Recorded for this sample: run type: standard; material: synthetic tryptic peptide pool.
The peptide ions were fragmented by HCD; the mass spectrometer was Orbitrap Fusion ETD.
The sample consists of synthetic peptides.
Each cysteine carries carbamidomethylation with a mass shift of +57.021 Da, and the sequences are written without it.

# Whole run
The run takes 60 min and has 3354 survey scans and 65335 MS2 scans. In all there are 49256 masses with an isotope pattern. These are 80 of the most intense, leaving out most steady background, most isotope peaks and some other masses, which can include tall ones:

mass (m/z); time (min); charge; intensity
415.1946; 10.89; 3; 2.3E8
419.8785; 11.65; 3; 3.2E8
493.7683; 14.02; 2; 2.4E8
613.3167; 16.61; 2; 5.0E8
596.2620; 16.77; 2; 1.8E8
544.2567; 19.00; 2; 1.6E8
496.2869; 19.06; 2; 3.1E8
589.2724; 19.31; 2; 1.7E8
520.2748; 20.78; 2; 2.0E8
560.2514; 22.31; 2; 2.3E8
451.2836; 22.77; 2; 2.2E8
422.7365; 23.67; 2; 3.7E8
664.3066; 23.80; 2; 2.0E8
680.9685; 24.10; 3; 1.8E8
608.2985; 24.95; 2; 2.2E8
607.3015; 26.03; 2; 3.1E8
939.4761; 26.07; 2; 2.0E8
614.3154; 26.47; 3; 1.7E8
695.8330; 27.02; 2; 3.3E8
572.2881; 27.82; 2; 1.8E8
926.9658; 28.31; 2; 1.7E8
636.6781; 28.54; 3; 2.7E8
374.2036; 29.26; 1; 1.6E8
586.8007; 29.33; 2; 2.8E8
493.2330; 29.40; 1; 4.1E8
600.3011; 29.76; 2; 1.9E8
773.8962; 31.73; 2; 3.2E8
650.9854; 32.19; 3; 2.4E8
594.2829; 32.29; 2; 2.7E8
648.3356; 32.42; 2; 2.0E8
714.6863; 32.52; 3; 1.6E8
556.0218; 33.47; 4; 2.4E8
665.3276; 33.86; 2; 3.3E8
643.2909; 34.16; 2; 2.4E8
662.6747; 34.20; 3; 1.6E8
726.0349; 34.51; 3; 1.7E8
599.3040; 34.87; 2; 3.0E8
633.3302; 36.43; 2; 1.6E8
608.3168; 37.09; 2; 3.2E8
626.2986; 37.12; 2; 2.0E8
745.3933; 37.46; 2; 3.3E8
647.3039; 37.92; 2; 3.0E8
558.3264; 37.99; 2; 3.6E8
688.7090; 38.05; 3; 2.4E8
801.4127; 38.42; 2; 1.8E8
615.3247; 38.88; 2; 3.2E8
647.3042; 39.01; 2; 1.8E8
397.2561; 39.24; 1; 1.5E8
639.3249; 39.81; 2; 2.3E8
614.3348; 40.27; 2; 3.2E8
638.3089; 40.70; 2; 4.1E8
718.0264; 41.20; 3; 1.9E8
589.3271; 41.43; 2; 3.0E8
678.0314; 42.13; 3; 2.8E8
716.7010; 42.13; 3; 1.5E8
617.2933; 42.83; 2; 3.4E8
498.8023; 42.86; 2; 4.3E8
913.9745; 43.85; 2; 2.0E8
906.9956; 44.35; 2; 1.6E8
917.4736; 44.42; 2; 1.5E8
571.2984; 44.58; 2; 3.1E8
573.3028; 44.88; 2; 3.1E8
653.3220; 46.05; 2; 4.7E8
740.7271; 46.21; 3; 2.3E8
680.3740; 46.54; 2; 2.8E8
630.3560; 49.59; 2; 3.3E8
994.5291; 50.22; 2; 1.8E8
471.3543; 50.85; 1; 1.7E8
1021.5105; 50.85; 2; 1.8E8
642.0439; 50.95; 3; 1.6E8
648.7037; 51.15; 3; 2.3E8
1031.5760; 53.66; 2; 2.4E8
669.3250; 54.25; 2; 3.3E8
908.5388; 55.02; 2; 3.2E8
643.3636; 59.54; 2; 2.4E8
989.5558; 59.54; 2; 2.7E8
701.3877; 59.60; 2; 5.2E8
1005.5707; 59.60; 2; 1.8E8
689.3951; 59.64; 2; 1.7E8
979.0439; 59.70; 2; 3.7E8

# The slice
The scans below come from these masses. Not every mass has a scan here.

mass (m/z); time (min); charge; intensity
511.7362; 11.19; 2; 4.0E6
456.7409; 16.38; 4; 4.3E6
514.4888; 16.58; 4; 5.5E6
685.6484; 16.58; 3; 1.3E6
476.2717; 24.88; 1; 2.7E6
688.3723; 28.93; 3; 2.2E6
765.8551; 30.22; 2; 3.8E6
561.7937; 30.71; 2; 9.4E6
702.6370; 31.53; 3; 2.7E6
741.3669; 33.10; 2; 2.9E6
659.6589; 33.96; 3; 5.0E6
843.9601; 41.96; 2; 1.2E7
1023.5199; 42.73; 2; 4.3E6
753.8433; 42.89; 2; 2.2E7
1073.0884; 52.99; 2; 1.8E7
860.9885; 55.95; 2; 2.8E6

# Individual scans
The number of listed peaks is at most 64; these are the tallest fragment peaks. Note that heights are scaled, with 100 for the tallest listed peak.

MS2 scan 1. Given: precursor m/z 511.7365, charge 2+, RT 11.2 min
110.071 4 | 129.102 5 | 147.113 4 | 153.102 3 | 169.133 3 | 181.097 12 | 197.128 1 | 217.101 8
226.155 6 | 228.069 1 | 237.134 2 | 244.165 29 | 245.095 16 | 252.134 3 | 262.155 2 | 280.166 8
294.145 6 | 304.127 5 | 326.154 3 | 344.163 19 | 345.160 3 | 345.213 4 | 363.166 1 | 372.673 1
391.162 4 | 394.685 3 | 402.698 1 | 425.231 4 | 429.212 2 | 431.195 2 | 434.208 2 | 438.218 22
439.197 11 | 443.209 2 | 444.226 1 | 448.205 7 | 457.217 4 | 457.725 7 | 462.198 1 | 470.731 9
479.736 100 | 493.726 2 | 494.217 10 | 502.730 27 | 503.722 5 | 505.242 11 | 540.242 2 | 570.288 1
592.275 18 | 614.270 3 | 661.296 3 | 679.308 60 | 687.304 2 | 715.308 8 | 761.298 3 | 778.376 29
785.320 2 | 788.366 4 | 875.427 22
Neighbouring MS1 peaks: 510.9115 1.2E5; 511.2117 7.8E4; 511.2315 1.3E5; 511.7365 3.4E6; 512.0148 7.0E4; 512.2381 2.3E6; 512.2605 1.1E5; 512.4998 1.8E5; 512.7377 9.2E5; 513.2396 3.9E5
Proposed peptide: M(+15.99)PVSSCTPK
Assignment confidence: near certain, 99%
Assignments: 147.113 y(1), 244.165 y(2), 345.213 y(3), 505.242 y(4), 592.275 y(5), 679.308 y(6), 778.376 y(7), 875.427 y(8), 438.218 y(8)^2+, 245.095 b(2), 344.163 b(3), 431.195 b(4), 129.102 y(1)-H2O, 226.155 y(2)-H2O, 661.296 y(6)-H2O, 429.212 y(8)-H2O^2+, 181.097 b(2)-CH4SO, 280.166 b(3)-CH4SO, 326.154 b(3)-H2O, 715.308 b(7)-CH4SO, 761.298 b(7)-H2O, 217.101 a(2), 479.736 precursor-CH4SO^2+, 502.730 precursor-H2O^2+, 169.133 int PV-CO, 197.128 int PV

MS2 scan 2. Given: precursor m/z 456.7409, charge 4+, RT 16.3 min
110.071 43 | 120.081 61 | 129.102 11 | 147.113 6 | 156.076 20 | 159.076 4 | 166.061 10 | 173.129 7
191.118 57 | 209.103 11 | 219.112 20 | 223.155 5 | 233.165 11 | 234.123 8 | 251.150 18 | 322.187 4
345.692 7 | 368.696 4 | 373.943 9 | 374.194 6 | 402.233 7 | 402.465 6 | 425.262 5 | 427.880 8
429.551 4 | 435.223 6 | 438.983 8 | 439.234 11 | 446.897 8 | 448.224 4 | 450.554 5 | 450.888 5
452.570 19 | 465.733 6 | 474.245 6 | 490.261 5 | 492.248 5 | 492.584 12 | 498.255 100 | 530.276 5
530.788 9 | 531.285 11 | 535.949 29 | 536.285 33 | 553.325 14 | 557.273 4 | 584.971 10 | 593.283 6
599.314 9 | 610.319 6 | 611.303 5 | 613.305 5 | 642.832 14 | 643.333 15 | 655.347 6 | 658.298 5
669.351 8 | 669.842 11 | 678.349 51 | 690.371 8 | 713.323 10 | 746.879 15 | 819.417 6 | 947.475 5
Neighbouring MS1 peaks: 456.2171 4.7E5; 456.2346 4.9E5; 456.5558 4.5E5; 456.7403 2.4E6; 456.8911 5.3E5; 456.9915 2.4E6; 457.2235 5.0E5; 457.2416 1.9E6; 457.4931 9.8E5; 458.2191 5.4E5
Proposed peptide: AFIHASHLQEHQRIH
Assignment confidence: near certain, 99%
Assignments: 156.076 y(1), 425.262 y(3), 553.325 y(4), 690.371 y(5), 345.692 y(5)^2+, 819.417 y(6), 947.475 y(7), 474.245 y(7)^2+, 530.788 y(8)^2+, 599.314 y(9)^2+, 642.832 y(10)^2+, 678.349 y(11)^2+, 452.570 y(11)^3+, 746.879 y(12)^2+, 498.255 y(12)^3+, 373.943 y(12)^4+, 535.949 y(13)^3+, 584.971 y(14)^3+, 438.983 y(14)^4+, 219.112 b(2), 439.234 b(8)^2+, 251.150 y(2)-H2O, 536.285 y(4)-NH3, 465.733 y(7)-NH3^2+, 669.351 y(11)-H2O^2+, 669.842 y(11)-NH3^2+, 191.118 a(2), 159.076 int AS, 209.103 int HA, 322.187 int IHA, 110.071 H immonium, 120.081 F immonium, 374.194 y(12)^4+ iso1, 531.285 y(8)^2+ iso1, 643.333 y(10)^2+ iso1

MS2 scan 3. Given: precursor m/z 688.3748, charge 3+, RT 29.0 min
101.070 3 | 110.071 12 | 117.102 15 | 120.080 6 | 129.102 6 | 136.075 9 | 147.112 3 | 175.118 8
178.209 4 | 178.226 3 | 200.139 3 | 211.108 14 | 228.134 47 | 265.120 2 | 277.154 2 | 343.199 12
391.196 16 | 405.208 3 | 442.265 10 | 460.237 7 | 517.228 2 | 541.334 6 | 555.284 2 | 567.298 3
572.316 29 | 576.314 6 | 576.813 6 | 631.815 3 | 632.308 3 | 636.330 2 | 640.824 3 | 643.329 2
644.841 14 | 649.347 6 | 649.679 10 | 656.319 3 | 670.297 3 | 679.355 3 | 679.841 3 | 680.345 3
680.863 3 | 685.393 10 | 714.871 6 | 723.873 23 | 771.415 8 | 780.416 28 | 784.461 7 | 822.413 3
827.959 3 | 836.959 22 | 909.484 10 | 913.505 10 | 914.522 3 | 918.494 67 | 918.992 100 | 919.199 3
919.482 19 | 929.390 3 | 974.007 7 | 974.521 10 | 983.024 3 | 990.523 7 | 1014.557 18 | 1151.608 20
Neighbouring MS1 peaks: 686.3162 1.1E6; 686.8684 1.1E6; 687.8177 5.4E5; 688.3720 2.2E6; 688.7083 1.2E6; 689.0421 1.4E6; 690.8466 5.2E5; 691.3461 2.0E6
Proposed peptide: VQYLISAHHTEVLPTAQR
Assignment confidence: near certain, 99%
Assignments: 175.118 y(1), 572.316 y(5), 685.393 y(6), 343.199 y(6)^2+, 784.461 y(7), 913.505 y(8), 1014.557 y(9), 1151.608 y(10), 576.314 y(10)^2+, 644.841 y(11)^2+, 680.345 y(12)^2+, 723.873 y(13)^2+, 780.416 y(14)^2+, 836.959 y(15)^2+, 918.494 y(16)^2+, 228.134 b(2), 391.196 b(3), 555.284 y(5)-NH3, 636.330 y(11)-NH3^2+, 714.871 y(13)-H2O^2+, 771.415 y(14)-H2O^2+, 827.959 y(15)-H2O^2+, 909.484 y(16)-H2O^2+, 974.007 y(17)-NH3^2+, 211.108 b(2)-NH3, 567.298 b(10)-NH3^2+, 631.815 b(11)-NH3^2+, 680.863 b(12)-H2O^2+, 200.139 a(2), 277.154 int YL, 405.208 int QYL, 101.070 Q immonium, 110.071 H immonium, 136.075 Y immonium, 576.813 y(10)^2+ iso1, 632.308 b(11)-NH3^2+ iso1, 914.522 y(8) iso1, 918.992 y(16)^2+ iso1, 919.482 y(16)^2+ iso2, 974.521 y(17)-NH3^2+ iso1

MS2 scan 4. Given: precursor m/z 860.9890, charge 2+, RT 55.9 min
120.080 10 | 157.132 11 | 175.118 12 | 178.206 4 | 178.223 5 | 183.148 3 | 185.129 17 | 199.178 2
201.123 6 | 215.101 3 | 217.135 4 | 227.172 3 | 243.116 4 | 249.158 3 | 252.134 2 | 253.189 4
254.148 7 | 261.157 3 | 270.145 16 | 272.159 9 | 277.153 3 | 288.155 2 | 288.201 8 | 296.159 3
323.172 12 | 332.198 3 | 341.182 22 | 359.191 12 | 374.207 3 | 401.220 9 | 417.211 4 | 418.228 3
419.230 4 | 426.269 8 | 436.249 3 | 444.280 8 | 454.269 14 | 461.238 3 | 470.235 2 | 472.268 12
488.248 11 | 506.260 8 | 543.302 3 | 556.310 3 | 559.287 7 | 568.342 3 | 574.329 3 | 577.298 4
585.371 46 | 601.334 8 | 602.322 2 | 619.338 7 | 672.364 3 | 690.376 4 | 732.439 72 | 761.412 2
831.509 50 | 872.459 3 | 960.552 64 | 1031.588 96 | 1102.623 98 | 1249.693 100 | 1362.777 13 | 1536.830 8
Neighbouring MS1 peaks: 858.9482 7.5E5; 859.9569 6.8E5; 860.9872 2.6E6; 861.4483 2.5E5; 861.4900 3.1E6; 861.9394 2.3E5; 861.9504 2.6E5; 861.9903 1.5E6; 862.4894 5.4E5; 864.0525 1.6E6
Proposed peptide: ALSSLFAAEVFPTVIR
Assignment confidence: near certain, 99%
Assignments: 175.118 y(1), 288.201 y(2), 585.371 y(5), 732.439 y(6), 831.509 y(7), 960.552 y(8), 1031.588 y(9), 1102.623 y(10), 1249.693 y(11), 1362.777 y(12), 1536.830 y(14), 185.129 b(2), 272.159 b(3), 359.191 b(4), 472.268 b(5), 619.338 b(6), 690.376 b(7), 761.412 b(8), 568.342 y(5)-NH3, 543.302 y(10)-NH3^2+, 254.148 b(3)-H2O, 341.182 b(4)-H2O, 454.269 b(5)-H2O, 601.334 b(6)-H2O, 672.364 b(7)-H2O, 872.459 b(9)-H2O, 157.132 a(2), 444.280 a(5), 201.123 int LS, 261.157 int LF, 270.145 int LSS-H2O, 288.155 int LSS, 332.198 int LFA, 419.230 int SLFA, 120.080 F immonium

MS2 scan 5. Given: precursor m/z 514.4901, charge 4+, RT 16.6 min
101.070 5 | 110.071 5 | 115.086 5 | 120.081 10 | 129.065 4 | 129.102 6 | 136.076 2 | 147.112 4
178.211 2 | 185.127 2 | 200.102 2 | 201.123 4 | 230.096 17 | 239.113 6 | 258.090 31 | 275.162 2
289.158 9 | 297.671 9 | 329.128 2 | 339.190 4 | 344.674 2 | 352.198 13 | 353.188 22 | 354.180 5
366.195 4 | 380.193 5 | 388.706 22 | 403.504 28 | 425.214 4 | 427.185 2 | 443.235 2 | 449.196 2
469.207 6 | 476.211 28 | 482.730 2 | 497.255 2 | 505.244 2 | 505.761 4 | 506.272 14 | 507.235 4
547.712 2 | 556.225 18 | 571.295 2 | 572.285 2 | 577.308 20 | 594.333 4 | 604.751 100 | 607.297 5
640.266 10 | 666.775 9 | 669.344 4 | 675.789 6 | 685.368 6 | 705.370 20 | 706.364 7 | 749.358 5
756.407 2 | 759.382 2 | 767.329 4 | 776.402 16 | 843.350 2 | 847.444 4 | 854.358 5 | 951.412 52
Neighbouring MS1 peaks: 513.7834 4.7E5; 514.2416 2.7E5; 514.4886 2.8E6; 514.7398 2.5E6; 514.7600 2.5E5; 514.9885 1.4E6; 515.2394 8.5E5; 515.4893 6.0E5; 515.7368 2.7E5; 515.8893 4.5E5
Proposed peptide: THLPGAQAAPCPSCGKSCR
Assignment confidence: near certain, 99%
Assignments: 607.297 y(5), 767.329 y(6), 854.358 y(7), 951.412 y(8), 476.211 y(8)^2+, 556.225 y(9)^2+, 604.751 y(10)^2+, 403.504 y(10)^3+, 640.266 y(11)^2+, 427.185 y(11)^3+, 675.789 y(12)^2+, 239.113 b(2), 352.198 b(3), 506.272 b(5), 577.308 b(6), 289.158 b(6)^2+, 705.370 b(7), 353.188 b(7)^2+, 776.402 b(8), 388.706 b(8)^2+, 847.444 b(9), 547.712 y(9)-NH3^2+, 344.674 b(7)-NH3^2+, 759.382 b(8)-NH3, 380.193 b(8)-NH3^2+, 129.065 int GA, 200.102 int AQ, 230.096 int PC-CO, 258.090 int PC, 329.128 int APC, 354.180 int PGAQ, 425.214 int PGAQA, 101.070 Q immonium, 110.071 H immonium, 706.364 b(7) iso1

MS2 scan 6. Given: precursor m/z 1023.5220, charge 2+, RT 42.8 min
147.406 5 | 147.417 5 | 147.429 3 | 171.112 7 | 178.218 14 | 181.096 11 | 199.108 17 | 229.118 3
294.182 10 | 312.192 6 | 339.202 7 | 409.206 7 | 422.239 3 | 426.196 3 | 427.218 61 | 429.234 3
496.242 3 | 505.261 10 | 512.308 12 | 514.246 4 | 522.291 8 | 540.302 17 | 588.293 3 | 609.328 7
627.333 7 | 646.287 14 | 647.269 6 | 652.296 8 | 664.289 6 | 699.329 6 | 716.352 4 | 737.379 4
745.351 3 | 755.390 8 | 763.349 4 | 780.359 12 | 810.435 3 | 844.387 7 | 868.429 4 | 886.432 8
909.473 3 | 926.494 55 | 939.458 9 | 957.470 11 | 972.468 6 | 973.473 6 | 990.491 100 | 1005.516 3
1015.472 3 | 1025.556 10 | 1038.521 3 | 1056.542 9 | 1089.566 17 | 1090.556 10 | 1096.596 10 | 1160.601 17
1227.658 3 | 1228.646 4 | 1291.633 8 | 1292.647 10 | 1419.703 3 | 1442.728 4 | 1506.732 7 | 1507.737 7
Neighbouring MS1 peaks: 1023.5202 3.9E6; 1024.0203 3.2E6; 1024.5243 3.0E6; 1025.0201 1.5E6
Proposed peptide: PTIDLSQMAVPIQM(+15.99)TQEK
Assignment confidence: near certain, 99%
Assignments: 505.261 y(4), 652.296 y(5), 780.359 y(6), 990.491 y(8), 1089.566 y(9), 1160.601 y(10), 1291.633 y(11), 1419.703 y(12), 1506.732 y(13), 199.108 b(2), 312.192 b(3), 427.218 b(4), 540.302 b(5), 627.333 b(6), 755.390 b(7), 886.432 b(8), 957.470 b(9), 1056.542 b(10), 588.293 y(5)-CH4SO, 716.352 y(6)-CH4SO, 926.494 y(8)-CH4SO, 972.468 y(8)-H2O, 973.473 y(8)-NH3, 1025.556 y(9)-CH4SO, 1096.596 y(10)-CH4SO, 1442.728 y(13)-CH4SO, 745.351 y(13)-NH3^2+, 181.096 b(2)-H2O, 294.182 b(3)-H2O, 409.206 b(4)-H2O, 522.291 b(5)-H2O, 609.328 b(6)-H2O, 737.379 b(7)-H2O, 868.429 b(8)-H2O, 939.458 b(9)-H2O, 1038.521 b(10)-H2O, 171.112 a(2), 512.308 a(5), 229.118 int ID, 339.202 int PIQ, 429.234 int IDLS, 1090.556 y(9) iso1, 1292.647 y(11) iso1, 1507.737 y(13) iso1

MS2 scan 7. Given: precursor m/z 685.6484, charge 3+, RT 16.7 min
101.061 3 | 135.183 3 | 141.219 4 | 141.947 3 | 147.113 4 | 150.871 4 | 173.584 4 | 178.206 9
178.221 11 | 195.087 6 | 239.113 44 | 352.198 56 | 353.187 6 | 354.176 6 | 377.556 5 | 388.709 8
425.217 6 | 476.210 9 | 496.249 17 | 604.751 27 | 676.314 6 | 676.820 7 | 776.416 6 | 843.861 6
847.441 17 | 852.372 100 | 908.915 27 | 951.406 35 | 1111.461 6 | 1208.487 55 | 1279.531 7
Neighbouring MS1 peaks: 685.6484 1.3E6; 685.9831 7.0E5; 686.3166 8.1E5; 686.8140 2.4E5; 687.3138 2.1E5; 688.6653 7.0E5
Same neutral mass as scan 5, in a different charge state and at about the same time. Shared peaks include that scan's b(2), b(3), b(7)^2+, b(8)^2+, b(9), y(8), y(8)^2+ and y(10)^2+.
Proposed peptide: THLPGAQAAPCPSCGKSCR
Assignment confidence: very likely, 90%
Assignments: 951.406 y(8), 476.210 y(8)^2+, 1208.487 y(10), 604.751 y(10)^2+, 1279.531 y(11), 852.372 y(16)^2+, 908.915 y(17)^2+, 239.113 b(2), 352.198 b(3), 353.187 b(7)^2+, 388.709 b(8)^2+, 847.441 b(9), 843.861 y(16)-NH3^2+, 354.176 int PGAQ, 425.217 int PGAQA, 496.249 int PGAQAA

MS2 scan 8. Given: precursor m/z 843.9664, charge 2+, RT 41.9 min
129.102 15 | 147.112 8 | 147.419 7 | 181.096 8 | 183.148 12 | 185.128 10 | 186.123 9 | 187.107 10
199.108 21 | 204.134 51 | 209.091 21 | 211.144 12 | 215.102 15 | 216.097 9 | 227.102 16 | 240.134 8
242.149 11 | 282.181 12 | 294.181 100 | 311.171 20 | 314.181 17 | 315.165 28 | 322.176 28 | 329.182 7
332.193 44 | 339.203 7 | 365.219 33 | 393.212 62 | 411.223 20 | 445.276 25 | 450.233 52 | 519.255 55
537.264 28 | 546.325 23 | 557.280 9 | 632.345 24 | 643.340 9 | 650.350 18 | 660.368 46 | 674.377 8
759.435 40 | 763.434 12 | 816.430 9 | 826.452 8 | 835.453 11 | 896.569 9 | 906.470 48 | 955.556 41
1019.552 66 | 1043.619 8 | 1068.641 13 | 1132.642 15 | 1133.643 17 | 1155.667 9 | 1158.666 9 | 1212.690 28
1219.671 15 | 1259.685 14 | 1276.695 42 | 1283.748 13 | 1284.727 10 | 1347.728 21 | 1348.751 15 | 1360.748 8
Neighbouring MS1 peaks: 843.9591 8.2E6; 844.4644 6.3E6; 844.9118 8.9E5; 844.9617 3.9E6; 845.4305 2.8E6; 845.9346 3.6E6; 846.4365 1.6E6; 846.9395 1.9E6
Proposed peptide: unassigned

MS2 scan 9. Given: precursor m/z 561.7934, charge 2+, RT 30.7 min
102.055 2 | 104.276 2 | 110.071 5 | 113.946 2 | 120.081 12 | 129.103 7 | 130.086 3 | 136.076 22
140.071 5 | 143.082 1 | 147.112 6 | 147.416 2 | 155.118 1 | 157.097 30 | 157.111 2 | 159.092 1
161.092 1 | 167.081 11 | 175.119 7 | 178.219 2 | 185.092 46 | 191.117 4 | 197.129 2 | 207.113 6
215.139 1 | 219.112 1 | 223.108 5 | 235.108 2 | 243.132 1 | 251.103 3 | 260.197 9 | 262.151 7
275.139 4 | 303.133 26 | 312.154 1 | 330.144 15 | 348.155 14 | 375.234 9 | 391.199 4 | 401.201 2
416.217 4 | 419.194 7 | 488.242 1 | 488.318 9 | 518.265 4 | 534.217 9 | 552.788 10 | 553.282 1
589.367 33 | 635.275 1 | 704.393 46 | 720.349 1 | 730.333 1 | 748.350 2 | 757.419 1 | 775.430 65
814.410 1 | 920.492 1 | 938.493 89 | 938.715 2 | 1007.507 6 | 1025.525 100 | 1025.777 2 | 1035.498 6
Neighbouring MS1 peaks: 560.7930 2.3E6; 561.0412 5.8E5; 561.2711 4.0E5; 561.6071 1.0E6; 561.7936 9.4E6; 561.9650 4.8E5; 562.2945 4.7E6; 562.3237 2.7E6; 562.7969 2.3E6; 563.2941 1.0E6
Proposed peptide: PSYADTLISR
Assignment confidence: near certain, 99%
Assignments: 175.119 y(1), 262.151 y(2), 375.234 y(3), 488.318 y(4), 589.367 y(5), 704.393 y(6), 775.430 y(7), 938.493 y(8), 1025.525 y(9), 185.092 b(2), 348.155 b(3), 419.194 b(4), 534.217 b(5), 748.350 b(7), 157.111 y(1)-H2O, 757.419 y(7)-H2O, 920.492 y(8)-H2O, 1007.507 y(9)-H2O, 167.081 b(2)-H2O, 330.144 b(3)-H2O, 730.333 b(7)-H2O, 157.097 a(2), 391.199 a(4), 720.349 a(7), 552.788 precursor-H2O^2+, 553.282 precursor-NH3^2+, 197.129 int TL-H2O, 207.113 int YA-CO, 215.139 int TL, 223.108 int SY-CO, 235.108 int YA, 251.103 int SY, 401.201 int ADTL, 136.076 Y immonium

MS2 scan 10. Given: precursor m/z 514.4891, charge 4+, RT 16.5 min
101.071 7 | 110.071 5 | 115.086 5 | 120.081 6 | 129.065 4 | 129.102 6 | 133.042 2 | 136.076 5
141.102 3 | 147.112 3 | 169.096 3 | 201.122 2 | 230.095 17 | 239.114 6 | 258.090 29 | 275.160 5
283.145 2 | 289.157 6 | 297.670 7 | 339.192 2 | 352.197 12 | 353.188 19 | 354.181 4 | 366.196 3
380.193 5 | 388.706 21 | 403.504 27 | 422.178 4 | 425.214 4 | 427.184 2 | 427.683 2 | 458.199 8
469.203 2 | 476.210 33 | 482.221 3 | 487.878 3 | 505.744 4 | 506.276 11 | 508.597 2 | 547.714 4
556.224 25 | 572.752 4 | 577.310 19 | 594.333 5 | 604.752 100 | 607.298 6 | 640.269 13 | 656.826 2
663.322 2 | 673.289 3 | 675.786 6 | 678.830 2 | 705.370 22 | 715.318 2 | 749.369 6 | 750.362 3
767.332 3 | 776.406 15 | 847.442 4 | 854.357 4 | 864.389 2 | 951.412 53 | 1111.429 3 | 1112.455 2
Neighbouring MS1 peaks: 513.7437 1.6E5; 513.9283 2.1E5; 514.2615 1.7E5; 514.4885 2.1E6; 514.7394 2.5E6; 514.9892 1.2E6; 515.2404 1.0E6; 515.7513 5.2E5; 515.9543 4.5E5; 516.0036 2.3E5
The same neutral mass as scan 7, in a different charge state and at about the same time. The peaks in common include scan 7's b(2), b(3), b(7)^2+, b(8)^2+, b(9), y(8), y(8)^2+ and y(10)^2+.
Proposed peptide: THLPGAQAAPCPSCGKSCR
Assignment confidence: near certain, 99%
Assignments: 422.178 y(3), 607.298 y(5), 767.332 y(6), 854.357 y(7), 427.683 y(7)^2+, 951.412 y(8), 476.210 y(8)^2+, 556.224 y(9)^2+, 604.752 y(10)^2+, 403.504 y(10)^3+, 640.269 y(11)^2+, 427.184 y(11)^3+, 675.786 y(12)^2+, 239.114 b(2), 352.197 b(3), 506.276 b(5), 577.310 b(6), 289.157 b(6)^2+, 705.370 b(7), 353.188 b(7)^2+, 776.406 b(8), 388.706 b(8)^2+, 847.442 b(9), 547.714 y(9)-NH3^2+, 380.193 b(8)-NH3^2+, 129.065 int GA, 141.102 int AP-CO, 169.096 int AP, 230.095 int PC-CO, 258.090 int PC, 354.181 int PGAQ, 425.214 int PGAQA, 101.071 Q immonium, 110.071 H immonium, 133.042 C(cam) immonium

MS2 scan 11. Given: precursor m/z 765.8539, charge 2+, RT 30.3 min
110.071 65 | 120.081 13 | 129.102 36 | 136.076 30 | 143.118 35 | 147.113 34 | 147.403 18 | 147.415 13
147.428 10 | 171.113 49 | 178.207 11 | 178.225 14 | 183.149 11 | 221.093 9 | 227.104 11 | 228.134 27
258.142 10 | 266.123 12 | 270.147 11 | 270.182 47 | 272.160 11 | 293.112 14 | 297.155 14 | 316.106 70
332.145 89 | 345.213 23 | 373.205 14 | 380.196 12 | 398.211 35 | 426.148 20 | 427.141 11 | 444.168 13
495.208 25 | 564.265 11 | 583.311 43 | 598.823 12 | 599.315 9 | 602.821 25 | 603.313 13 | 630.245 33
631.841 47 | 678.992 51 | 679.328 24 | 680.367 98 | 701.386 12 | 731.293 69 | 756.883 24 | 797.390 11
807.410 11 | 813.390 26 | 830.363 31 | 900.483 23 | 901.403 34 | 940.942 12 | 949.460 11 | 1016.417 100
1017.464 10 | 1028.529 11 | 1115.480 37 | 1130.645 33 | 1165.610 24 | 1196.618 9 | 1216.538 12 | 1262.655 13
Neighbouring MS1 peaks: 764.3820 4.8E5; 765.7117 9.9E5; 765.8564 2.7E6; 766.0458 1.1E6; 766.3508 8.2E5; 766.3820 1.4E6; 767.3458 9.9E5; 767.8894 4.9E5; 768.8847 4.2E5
Proposed peptide: VAGSTVDAVTWQHC
Assignment confidence: near certain, 99%
Assignments: 316.106 y(2), 444.168 y(3), 630.245 y(4), 731.293 y(5), 830.363 y(6), 901.403 y(7), 1016.417 y(8), 1115.480 y(9), 1216.538 y(10), 171.113 b(2), 228.134 b(3), 426.148 y(3)-H2O, 427.141 y(3)-NH3, 297.155 b(4)-H2O, 398.211 b(5)-H2O, 143.118 a(2), 272.160 int AVT, 110.071 H immonium

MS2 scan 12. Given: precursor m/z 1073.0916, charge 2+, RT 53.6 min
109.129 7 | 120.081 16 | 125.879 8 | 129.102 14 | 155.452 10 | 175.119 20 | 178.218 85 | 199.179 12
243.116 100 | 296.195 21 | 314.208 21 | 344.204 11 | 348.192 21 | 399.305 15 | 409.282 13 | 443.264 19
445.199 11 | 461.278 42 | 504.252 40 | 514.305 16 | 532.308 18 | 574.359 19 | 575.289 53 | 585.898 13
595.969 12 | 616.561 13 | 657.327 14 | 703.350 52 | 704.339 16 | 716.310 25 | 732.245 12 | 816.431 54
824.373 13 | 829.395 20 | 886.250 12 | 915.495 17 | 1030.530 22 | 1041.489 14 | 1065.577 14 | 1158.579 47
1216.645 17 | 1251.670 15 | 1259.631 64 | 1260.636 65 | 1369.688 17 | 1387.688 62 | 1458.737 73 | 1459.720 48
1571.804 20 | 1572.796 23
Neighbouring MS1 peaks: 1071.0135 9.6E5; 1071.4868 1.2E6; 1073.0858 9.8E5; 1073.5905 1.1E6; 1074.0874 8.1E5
Proposed peptide: LLSLFLAQTQDVLQASNQR
Assignment confidence: near certain, 99%
Assignments: 175.119 y(1), 504.252 y(4), 575.289 y(5), 703.350 y(6), 816.431 y(7), 915.495 y(8), 1030.530 y(9), 1158.579 y(10), 1259.631 y(11), 1387.688 y(12), 1458.737 y(13), 1571.804 y(14), 314.208 b(3), 574.359 b(5), 1369.688 y(12)-H2O, 296.195 b(3)-H2O, 409.282 b(4)-H2O, 199.179 a(2), 348.192 int SLF, 461.278 int LSLF, 120.081 F immonium, 1260.636 y(11) iso1, 1459.720 y(13) iso1, 1572.796 y(14) iso1

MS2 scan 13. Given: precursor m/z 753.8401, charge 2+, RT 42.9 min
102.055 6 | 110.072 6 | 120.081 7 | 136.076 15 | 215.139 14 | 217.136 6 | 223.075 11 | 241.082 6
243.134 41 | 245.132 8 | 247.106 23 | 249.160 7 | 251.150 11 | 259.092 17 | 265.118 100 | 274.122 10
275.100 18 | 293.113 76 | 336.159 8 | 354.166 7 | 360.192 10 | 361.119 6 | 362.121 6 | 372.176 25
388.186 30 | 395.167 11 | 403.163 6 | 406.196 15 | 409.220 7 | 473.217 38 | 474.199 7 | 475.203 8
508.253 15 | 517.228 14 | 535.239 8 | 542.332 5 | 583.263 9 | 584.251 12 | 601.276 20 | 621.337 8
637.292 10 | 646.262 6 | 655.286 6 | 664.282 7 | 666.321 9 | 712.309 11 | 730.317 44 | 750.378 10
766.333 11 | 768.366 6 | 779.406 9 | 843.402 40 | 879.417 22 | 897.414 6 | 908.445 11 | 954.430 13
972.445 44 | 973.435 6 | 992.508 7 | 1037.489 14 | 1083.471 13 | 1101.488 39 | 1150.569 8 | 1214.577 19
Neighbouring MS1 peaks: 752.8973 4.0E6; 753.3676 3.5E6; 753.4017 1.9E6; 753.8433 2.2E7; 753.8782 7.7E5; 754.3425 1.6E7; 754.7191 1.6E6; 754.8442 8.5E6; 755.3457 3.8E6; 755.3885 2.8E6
Proposed peptide: EYLEEIEQHLM(+15.99)G
Assignment confidence: near certain, 99%
Assignments: 223.075 y(2), 336.159 y(3), 473.217 y(4), 601.276 y(5), 730.317 y(6), 843.402 y(7), 972.445 y(8), 1101.488 y(9), 1214.577 y(10), 293.113 b(2), 406.196 b(3), 535.239 b(4), 664.282 b(5), 409.220 y(4)-CH4SO, 584.251 y(5)-NH3, 666.321 y(6)-CH4SO, 712.309 y(6)-H2O, 779.406 y(7)-CH4SO, 908.445 y(8)-CH4SO, 954.430 y(8)-H2O, 1037.489 y(9)-CH4SO, 1083.471 y(9)-H2O, 1150.569 y(10)-CH4SO, 275.100 b(2)-H2O, 388.186 b(3)-H2O, 517.228 b(4)-H2O, 102.055 a(1), 265.118 a(2), 215.139 int LE-CO, 241.082 int EE-H2O, 243.134 int LE, 251.150 int HL, 259.092 int EE, 354.166 int LEE-H2O, 372.176 int LEE, 395.167 int EQH, 508.253 int IEQH, 110.072 H immonium, 136.076 Y immonium, 973.435 y(8) iso1

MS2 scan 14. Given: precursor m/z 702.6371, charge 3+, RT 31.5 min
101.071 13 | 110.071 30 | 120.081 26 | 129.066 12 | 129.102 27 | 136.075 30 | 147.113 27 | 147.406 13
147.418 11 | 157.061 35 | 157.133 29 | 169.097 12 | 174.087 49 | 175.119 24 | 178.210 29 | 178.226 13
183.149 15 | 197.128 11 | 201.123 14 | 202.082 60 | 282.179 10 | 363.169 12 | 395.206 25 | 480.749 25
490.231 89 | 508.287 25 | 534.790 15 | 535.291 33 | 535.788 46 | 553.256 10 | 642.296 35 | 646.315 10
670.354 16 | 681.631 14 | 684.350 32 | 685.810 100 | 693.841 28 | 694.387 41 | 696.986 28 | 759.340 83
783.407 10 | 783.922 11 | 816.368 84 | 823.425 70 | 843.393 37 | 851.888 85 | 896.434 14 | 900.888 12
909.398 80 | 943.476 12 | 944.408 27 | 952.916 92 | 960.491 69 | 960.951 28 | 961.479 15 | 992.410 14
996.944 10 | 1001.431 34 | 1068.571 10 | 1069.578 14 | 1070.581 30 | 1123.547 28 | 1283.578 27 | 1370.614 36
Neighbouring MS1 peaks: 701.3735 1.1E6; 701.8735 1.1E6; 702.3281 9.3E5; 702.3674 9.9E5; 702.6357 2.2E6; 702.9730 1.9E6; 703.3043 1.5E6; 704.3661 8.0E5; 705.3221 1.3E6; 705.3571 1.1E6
Proposed peptide: NSSDANFSCYHESVLGYR
Assignment confidence: near certain, 99%
Assignments: 175.119 y(1), 395.206 y(3), 508.287 y(4), 694.387 y(6), 823.425 y(7), 960.491 y(8), 480.749 y(8)^2+, 1123.547 y(9), 1283.578 y(10), 642.296 y(10)^2+, 1370.614 y(11), 685.810 y(11)^2+, 759.340 y(12)^2+, 816.368 y(13)^2+, 851.888 y(14)^2+, 909.398 y(15)^2+, 952.916 y(16)^2+, 202.082 b(2), 900.888 y(15)-NH3^2+, 944.408 y(16)-NH3^2+, 174.087 a(2), 110.071 H immonium, 120.081 F immonium, 136.075 Y immonium, 961.479 y(8) iso1

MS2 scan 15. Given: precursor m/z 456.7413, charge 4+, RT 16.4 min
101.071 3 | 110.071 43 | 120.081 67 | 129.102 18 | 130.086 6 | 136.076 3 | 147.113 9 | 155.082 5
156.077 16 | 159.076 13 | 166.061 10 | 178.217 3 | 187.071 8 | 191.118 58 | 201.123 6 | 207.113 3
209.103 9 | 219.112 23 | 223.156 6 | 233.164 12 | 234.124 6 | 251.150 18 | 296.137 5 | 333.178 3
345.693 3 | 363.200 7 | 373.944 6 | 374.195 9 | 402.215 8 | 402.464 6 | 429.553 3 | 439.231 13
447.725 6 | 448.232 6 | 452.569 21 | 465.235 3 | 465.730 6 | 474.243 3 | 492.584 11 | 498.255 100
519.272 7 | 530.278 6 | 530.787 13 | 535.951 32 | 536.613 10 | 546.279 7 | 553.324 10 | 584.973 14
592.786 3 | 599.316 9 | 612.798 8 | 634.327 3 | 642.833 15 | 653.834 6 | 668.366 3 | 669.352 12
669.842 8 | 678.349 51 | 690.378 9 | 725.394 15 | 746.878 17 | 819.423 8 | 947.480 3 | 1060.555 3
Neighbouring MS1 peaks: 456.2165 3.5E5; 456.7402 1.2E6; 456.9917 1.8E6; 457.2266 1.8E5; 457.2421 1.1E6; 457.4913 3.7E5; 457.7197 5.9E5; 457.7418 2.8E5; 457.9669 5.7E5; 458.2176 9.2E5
Same precursor as scan 2 and at about the same time. The peaks in common include that scan's y(10)^2+, y(11)^2+, y(11)^3+, y(12)^2+, y(12)^3+, y(12)^4+, y(13)^3+ and y(14)^3+.
Proposed peptide: AFIHASHLQEHQRIH
Assignment confidence: near certain, 99%
Assignments: 156.077 y(1), 553.324 y(4), 690.378 y(5), 345.693 y(5)^2+, 819.423 y(6), 947.480 y(7), 474.243 y(7)^2+, 1060.555 y(8), 530.787 y(8)^2+, 599.316 y(9)^2+, 642.833 y(10)^2+, 678.349 y(11)^2+, 452.569 y(11)^3+, 746.878 y(12)^2+, 498.255 y(12)^3+, 373.944 y(12)^4+, 535.951 y(13)^3+, 402.215 y(13)^4+, 584.973 y(14)^3+, 219.112 b(2), 519.272 b(13)^3+, 251.150 y(2)-H2O, 465.235 y(7)-H2O^2+, 465.730 y(7)-NH3^2+, 669.842 y(11)-NH3^2+, 191.118 a(2), 159.076 int AS, 209.103 int HA, 296.137 int HAS, 101.071 Q immonium, 110.071 H immonium, 120.081 F immonium, 374.195 y(12)^4+ iso1, 402.464 y(13)^4+ iso1

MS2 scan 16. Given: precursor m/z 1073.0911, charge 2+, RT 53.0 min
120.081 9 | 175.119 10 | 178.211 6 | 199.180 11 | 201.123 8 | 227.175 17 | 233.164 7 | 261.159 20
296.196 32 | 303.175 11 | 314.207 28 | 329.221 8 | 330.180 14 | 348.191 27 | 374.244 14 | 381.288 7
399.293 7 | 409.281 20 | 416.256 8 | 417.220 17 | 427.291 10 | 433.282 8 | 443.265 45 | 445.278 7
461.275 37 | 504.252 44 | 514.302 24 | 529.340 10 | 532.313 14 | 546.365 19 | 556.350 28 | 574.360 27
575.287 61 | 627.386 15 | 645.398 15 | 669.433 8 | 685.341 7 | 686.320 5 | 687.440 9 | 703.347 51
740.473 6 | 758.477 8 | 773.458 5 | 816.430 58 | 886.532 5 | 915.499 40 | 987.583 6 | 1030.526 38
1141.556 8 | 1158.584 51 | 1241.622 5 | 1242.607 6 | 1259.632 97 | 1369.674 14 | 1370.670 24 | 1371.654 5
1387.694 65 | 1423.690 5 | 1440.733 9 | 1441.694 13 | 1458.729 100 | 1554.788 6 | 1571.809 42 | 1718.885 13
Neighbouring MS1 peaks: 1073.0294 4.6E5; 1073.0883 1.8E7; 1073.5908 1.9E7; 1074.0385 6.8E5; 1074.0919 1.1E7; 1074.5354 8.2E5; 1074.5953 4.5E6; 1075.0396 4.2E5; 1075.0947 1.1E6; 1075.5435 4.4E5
Same precursor as scan 12. The peaks in common include that scan's y(7), y(8), y(9), y(10), y(11), y(12), y(13) and y(14).
Proposed peptide: LLSLFLAQTQDVLQASNQR
Assignment confidence: near certain, 99%
Assignments: 175.119 y(1), 303.175 y(2), 417.220 y(3), 504.252 y(4), 575.287 y(5), 703.347 y(6), 816.430 y(7), 915.499 y(8), 1030.526 y(9), 1158.584 y(10), 1259.632 y(11), 1387.694 y(12), 1458.729 y(13), 1571.809 y(14), 1718.885 y(15), 227.175 b(2), 314.207 b(3), 427.291 b(4), 574.360 b(5), 687.440 b(6), 758.477 b(7), 886.532 b(8), 987.583 b(9), 685.341 y(6)-H2O, 686.320 y(6)-NH3, 1141.556 y(10)-NH3, 1241.622 y(11)-H2O, 1242.607 y(11)-NH3, 1369.674 y(12)-H2O, 1370.670 y(12)-NH3, 1441.694 y(13)-NH3, 1554.788 y(14)-NH3, 296.196 b(3)-H2O, 409.281 b(4)-H2O, 556.350 b(5)-H2O, 669.433 b(6)-H2O, 740.473 b(7)-H2O, 199.180 a(2), 399.293 a(4), 546.365 a(5), 201.123 int LS, 233.164 int LF-CO, 261.159 int LF, 330.180 int SLF-H2O, 348.191 int SLF, 374.244 int LFL, 445.278 int LFLA, 461.275 int LSLF, 120.081 F immonium, 1371.654 y(12)-NH3 iso1

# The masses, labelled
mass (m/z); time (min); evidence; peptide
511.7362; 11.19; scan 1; M(+15.99)PVSSCTPK
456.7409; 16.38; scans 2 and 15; AFIHASHLQEHQRIH
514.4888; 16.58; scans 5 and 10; THLPGAQAAPCPSCGKSCR
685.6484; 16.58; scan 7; THLPGAQAAPCPSCGKSCR
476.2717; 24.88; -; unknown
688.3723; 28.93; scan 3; VQYLISAHHTEVLPTAQR
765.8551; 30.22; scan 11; VAGSTVDAVTWQHC
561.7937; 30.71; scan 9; PSYADTLISR
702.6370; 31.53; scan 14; NSSDANFSCYHESVLGYR
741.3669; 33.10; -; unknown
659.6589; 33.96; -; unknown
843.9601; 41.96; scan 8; unknown
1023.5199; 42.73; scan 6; PTIDLSQMAVPIQM(+15.99)TQEK
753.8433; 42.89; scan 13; EYLEEIEQHLM(+15.99)G
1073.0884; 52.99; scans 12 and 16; LLSLFLAQTQDVLQASNQR
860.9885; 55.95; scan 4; ALSSLFAAEVFPTVIR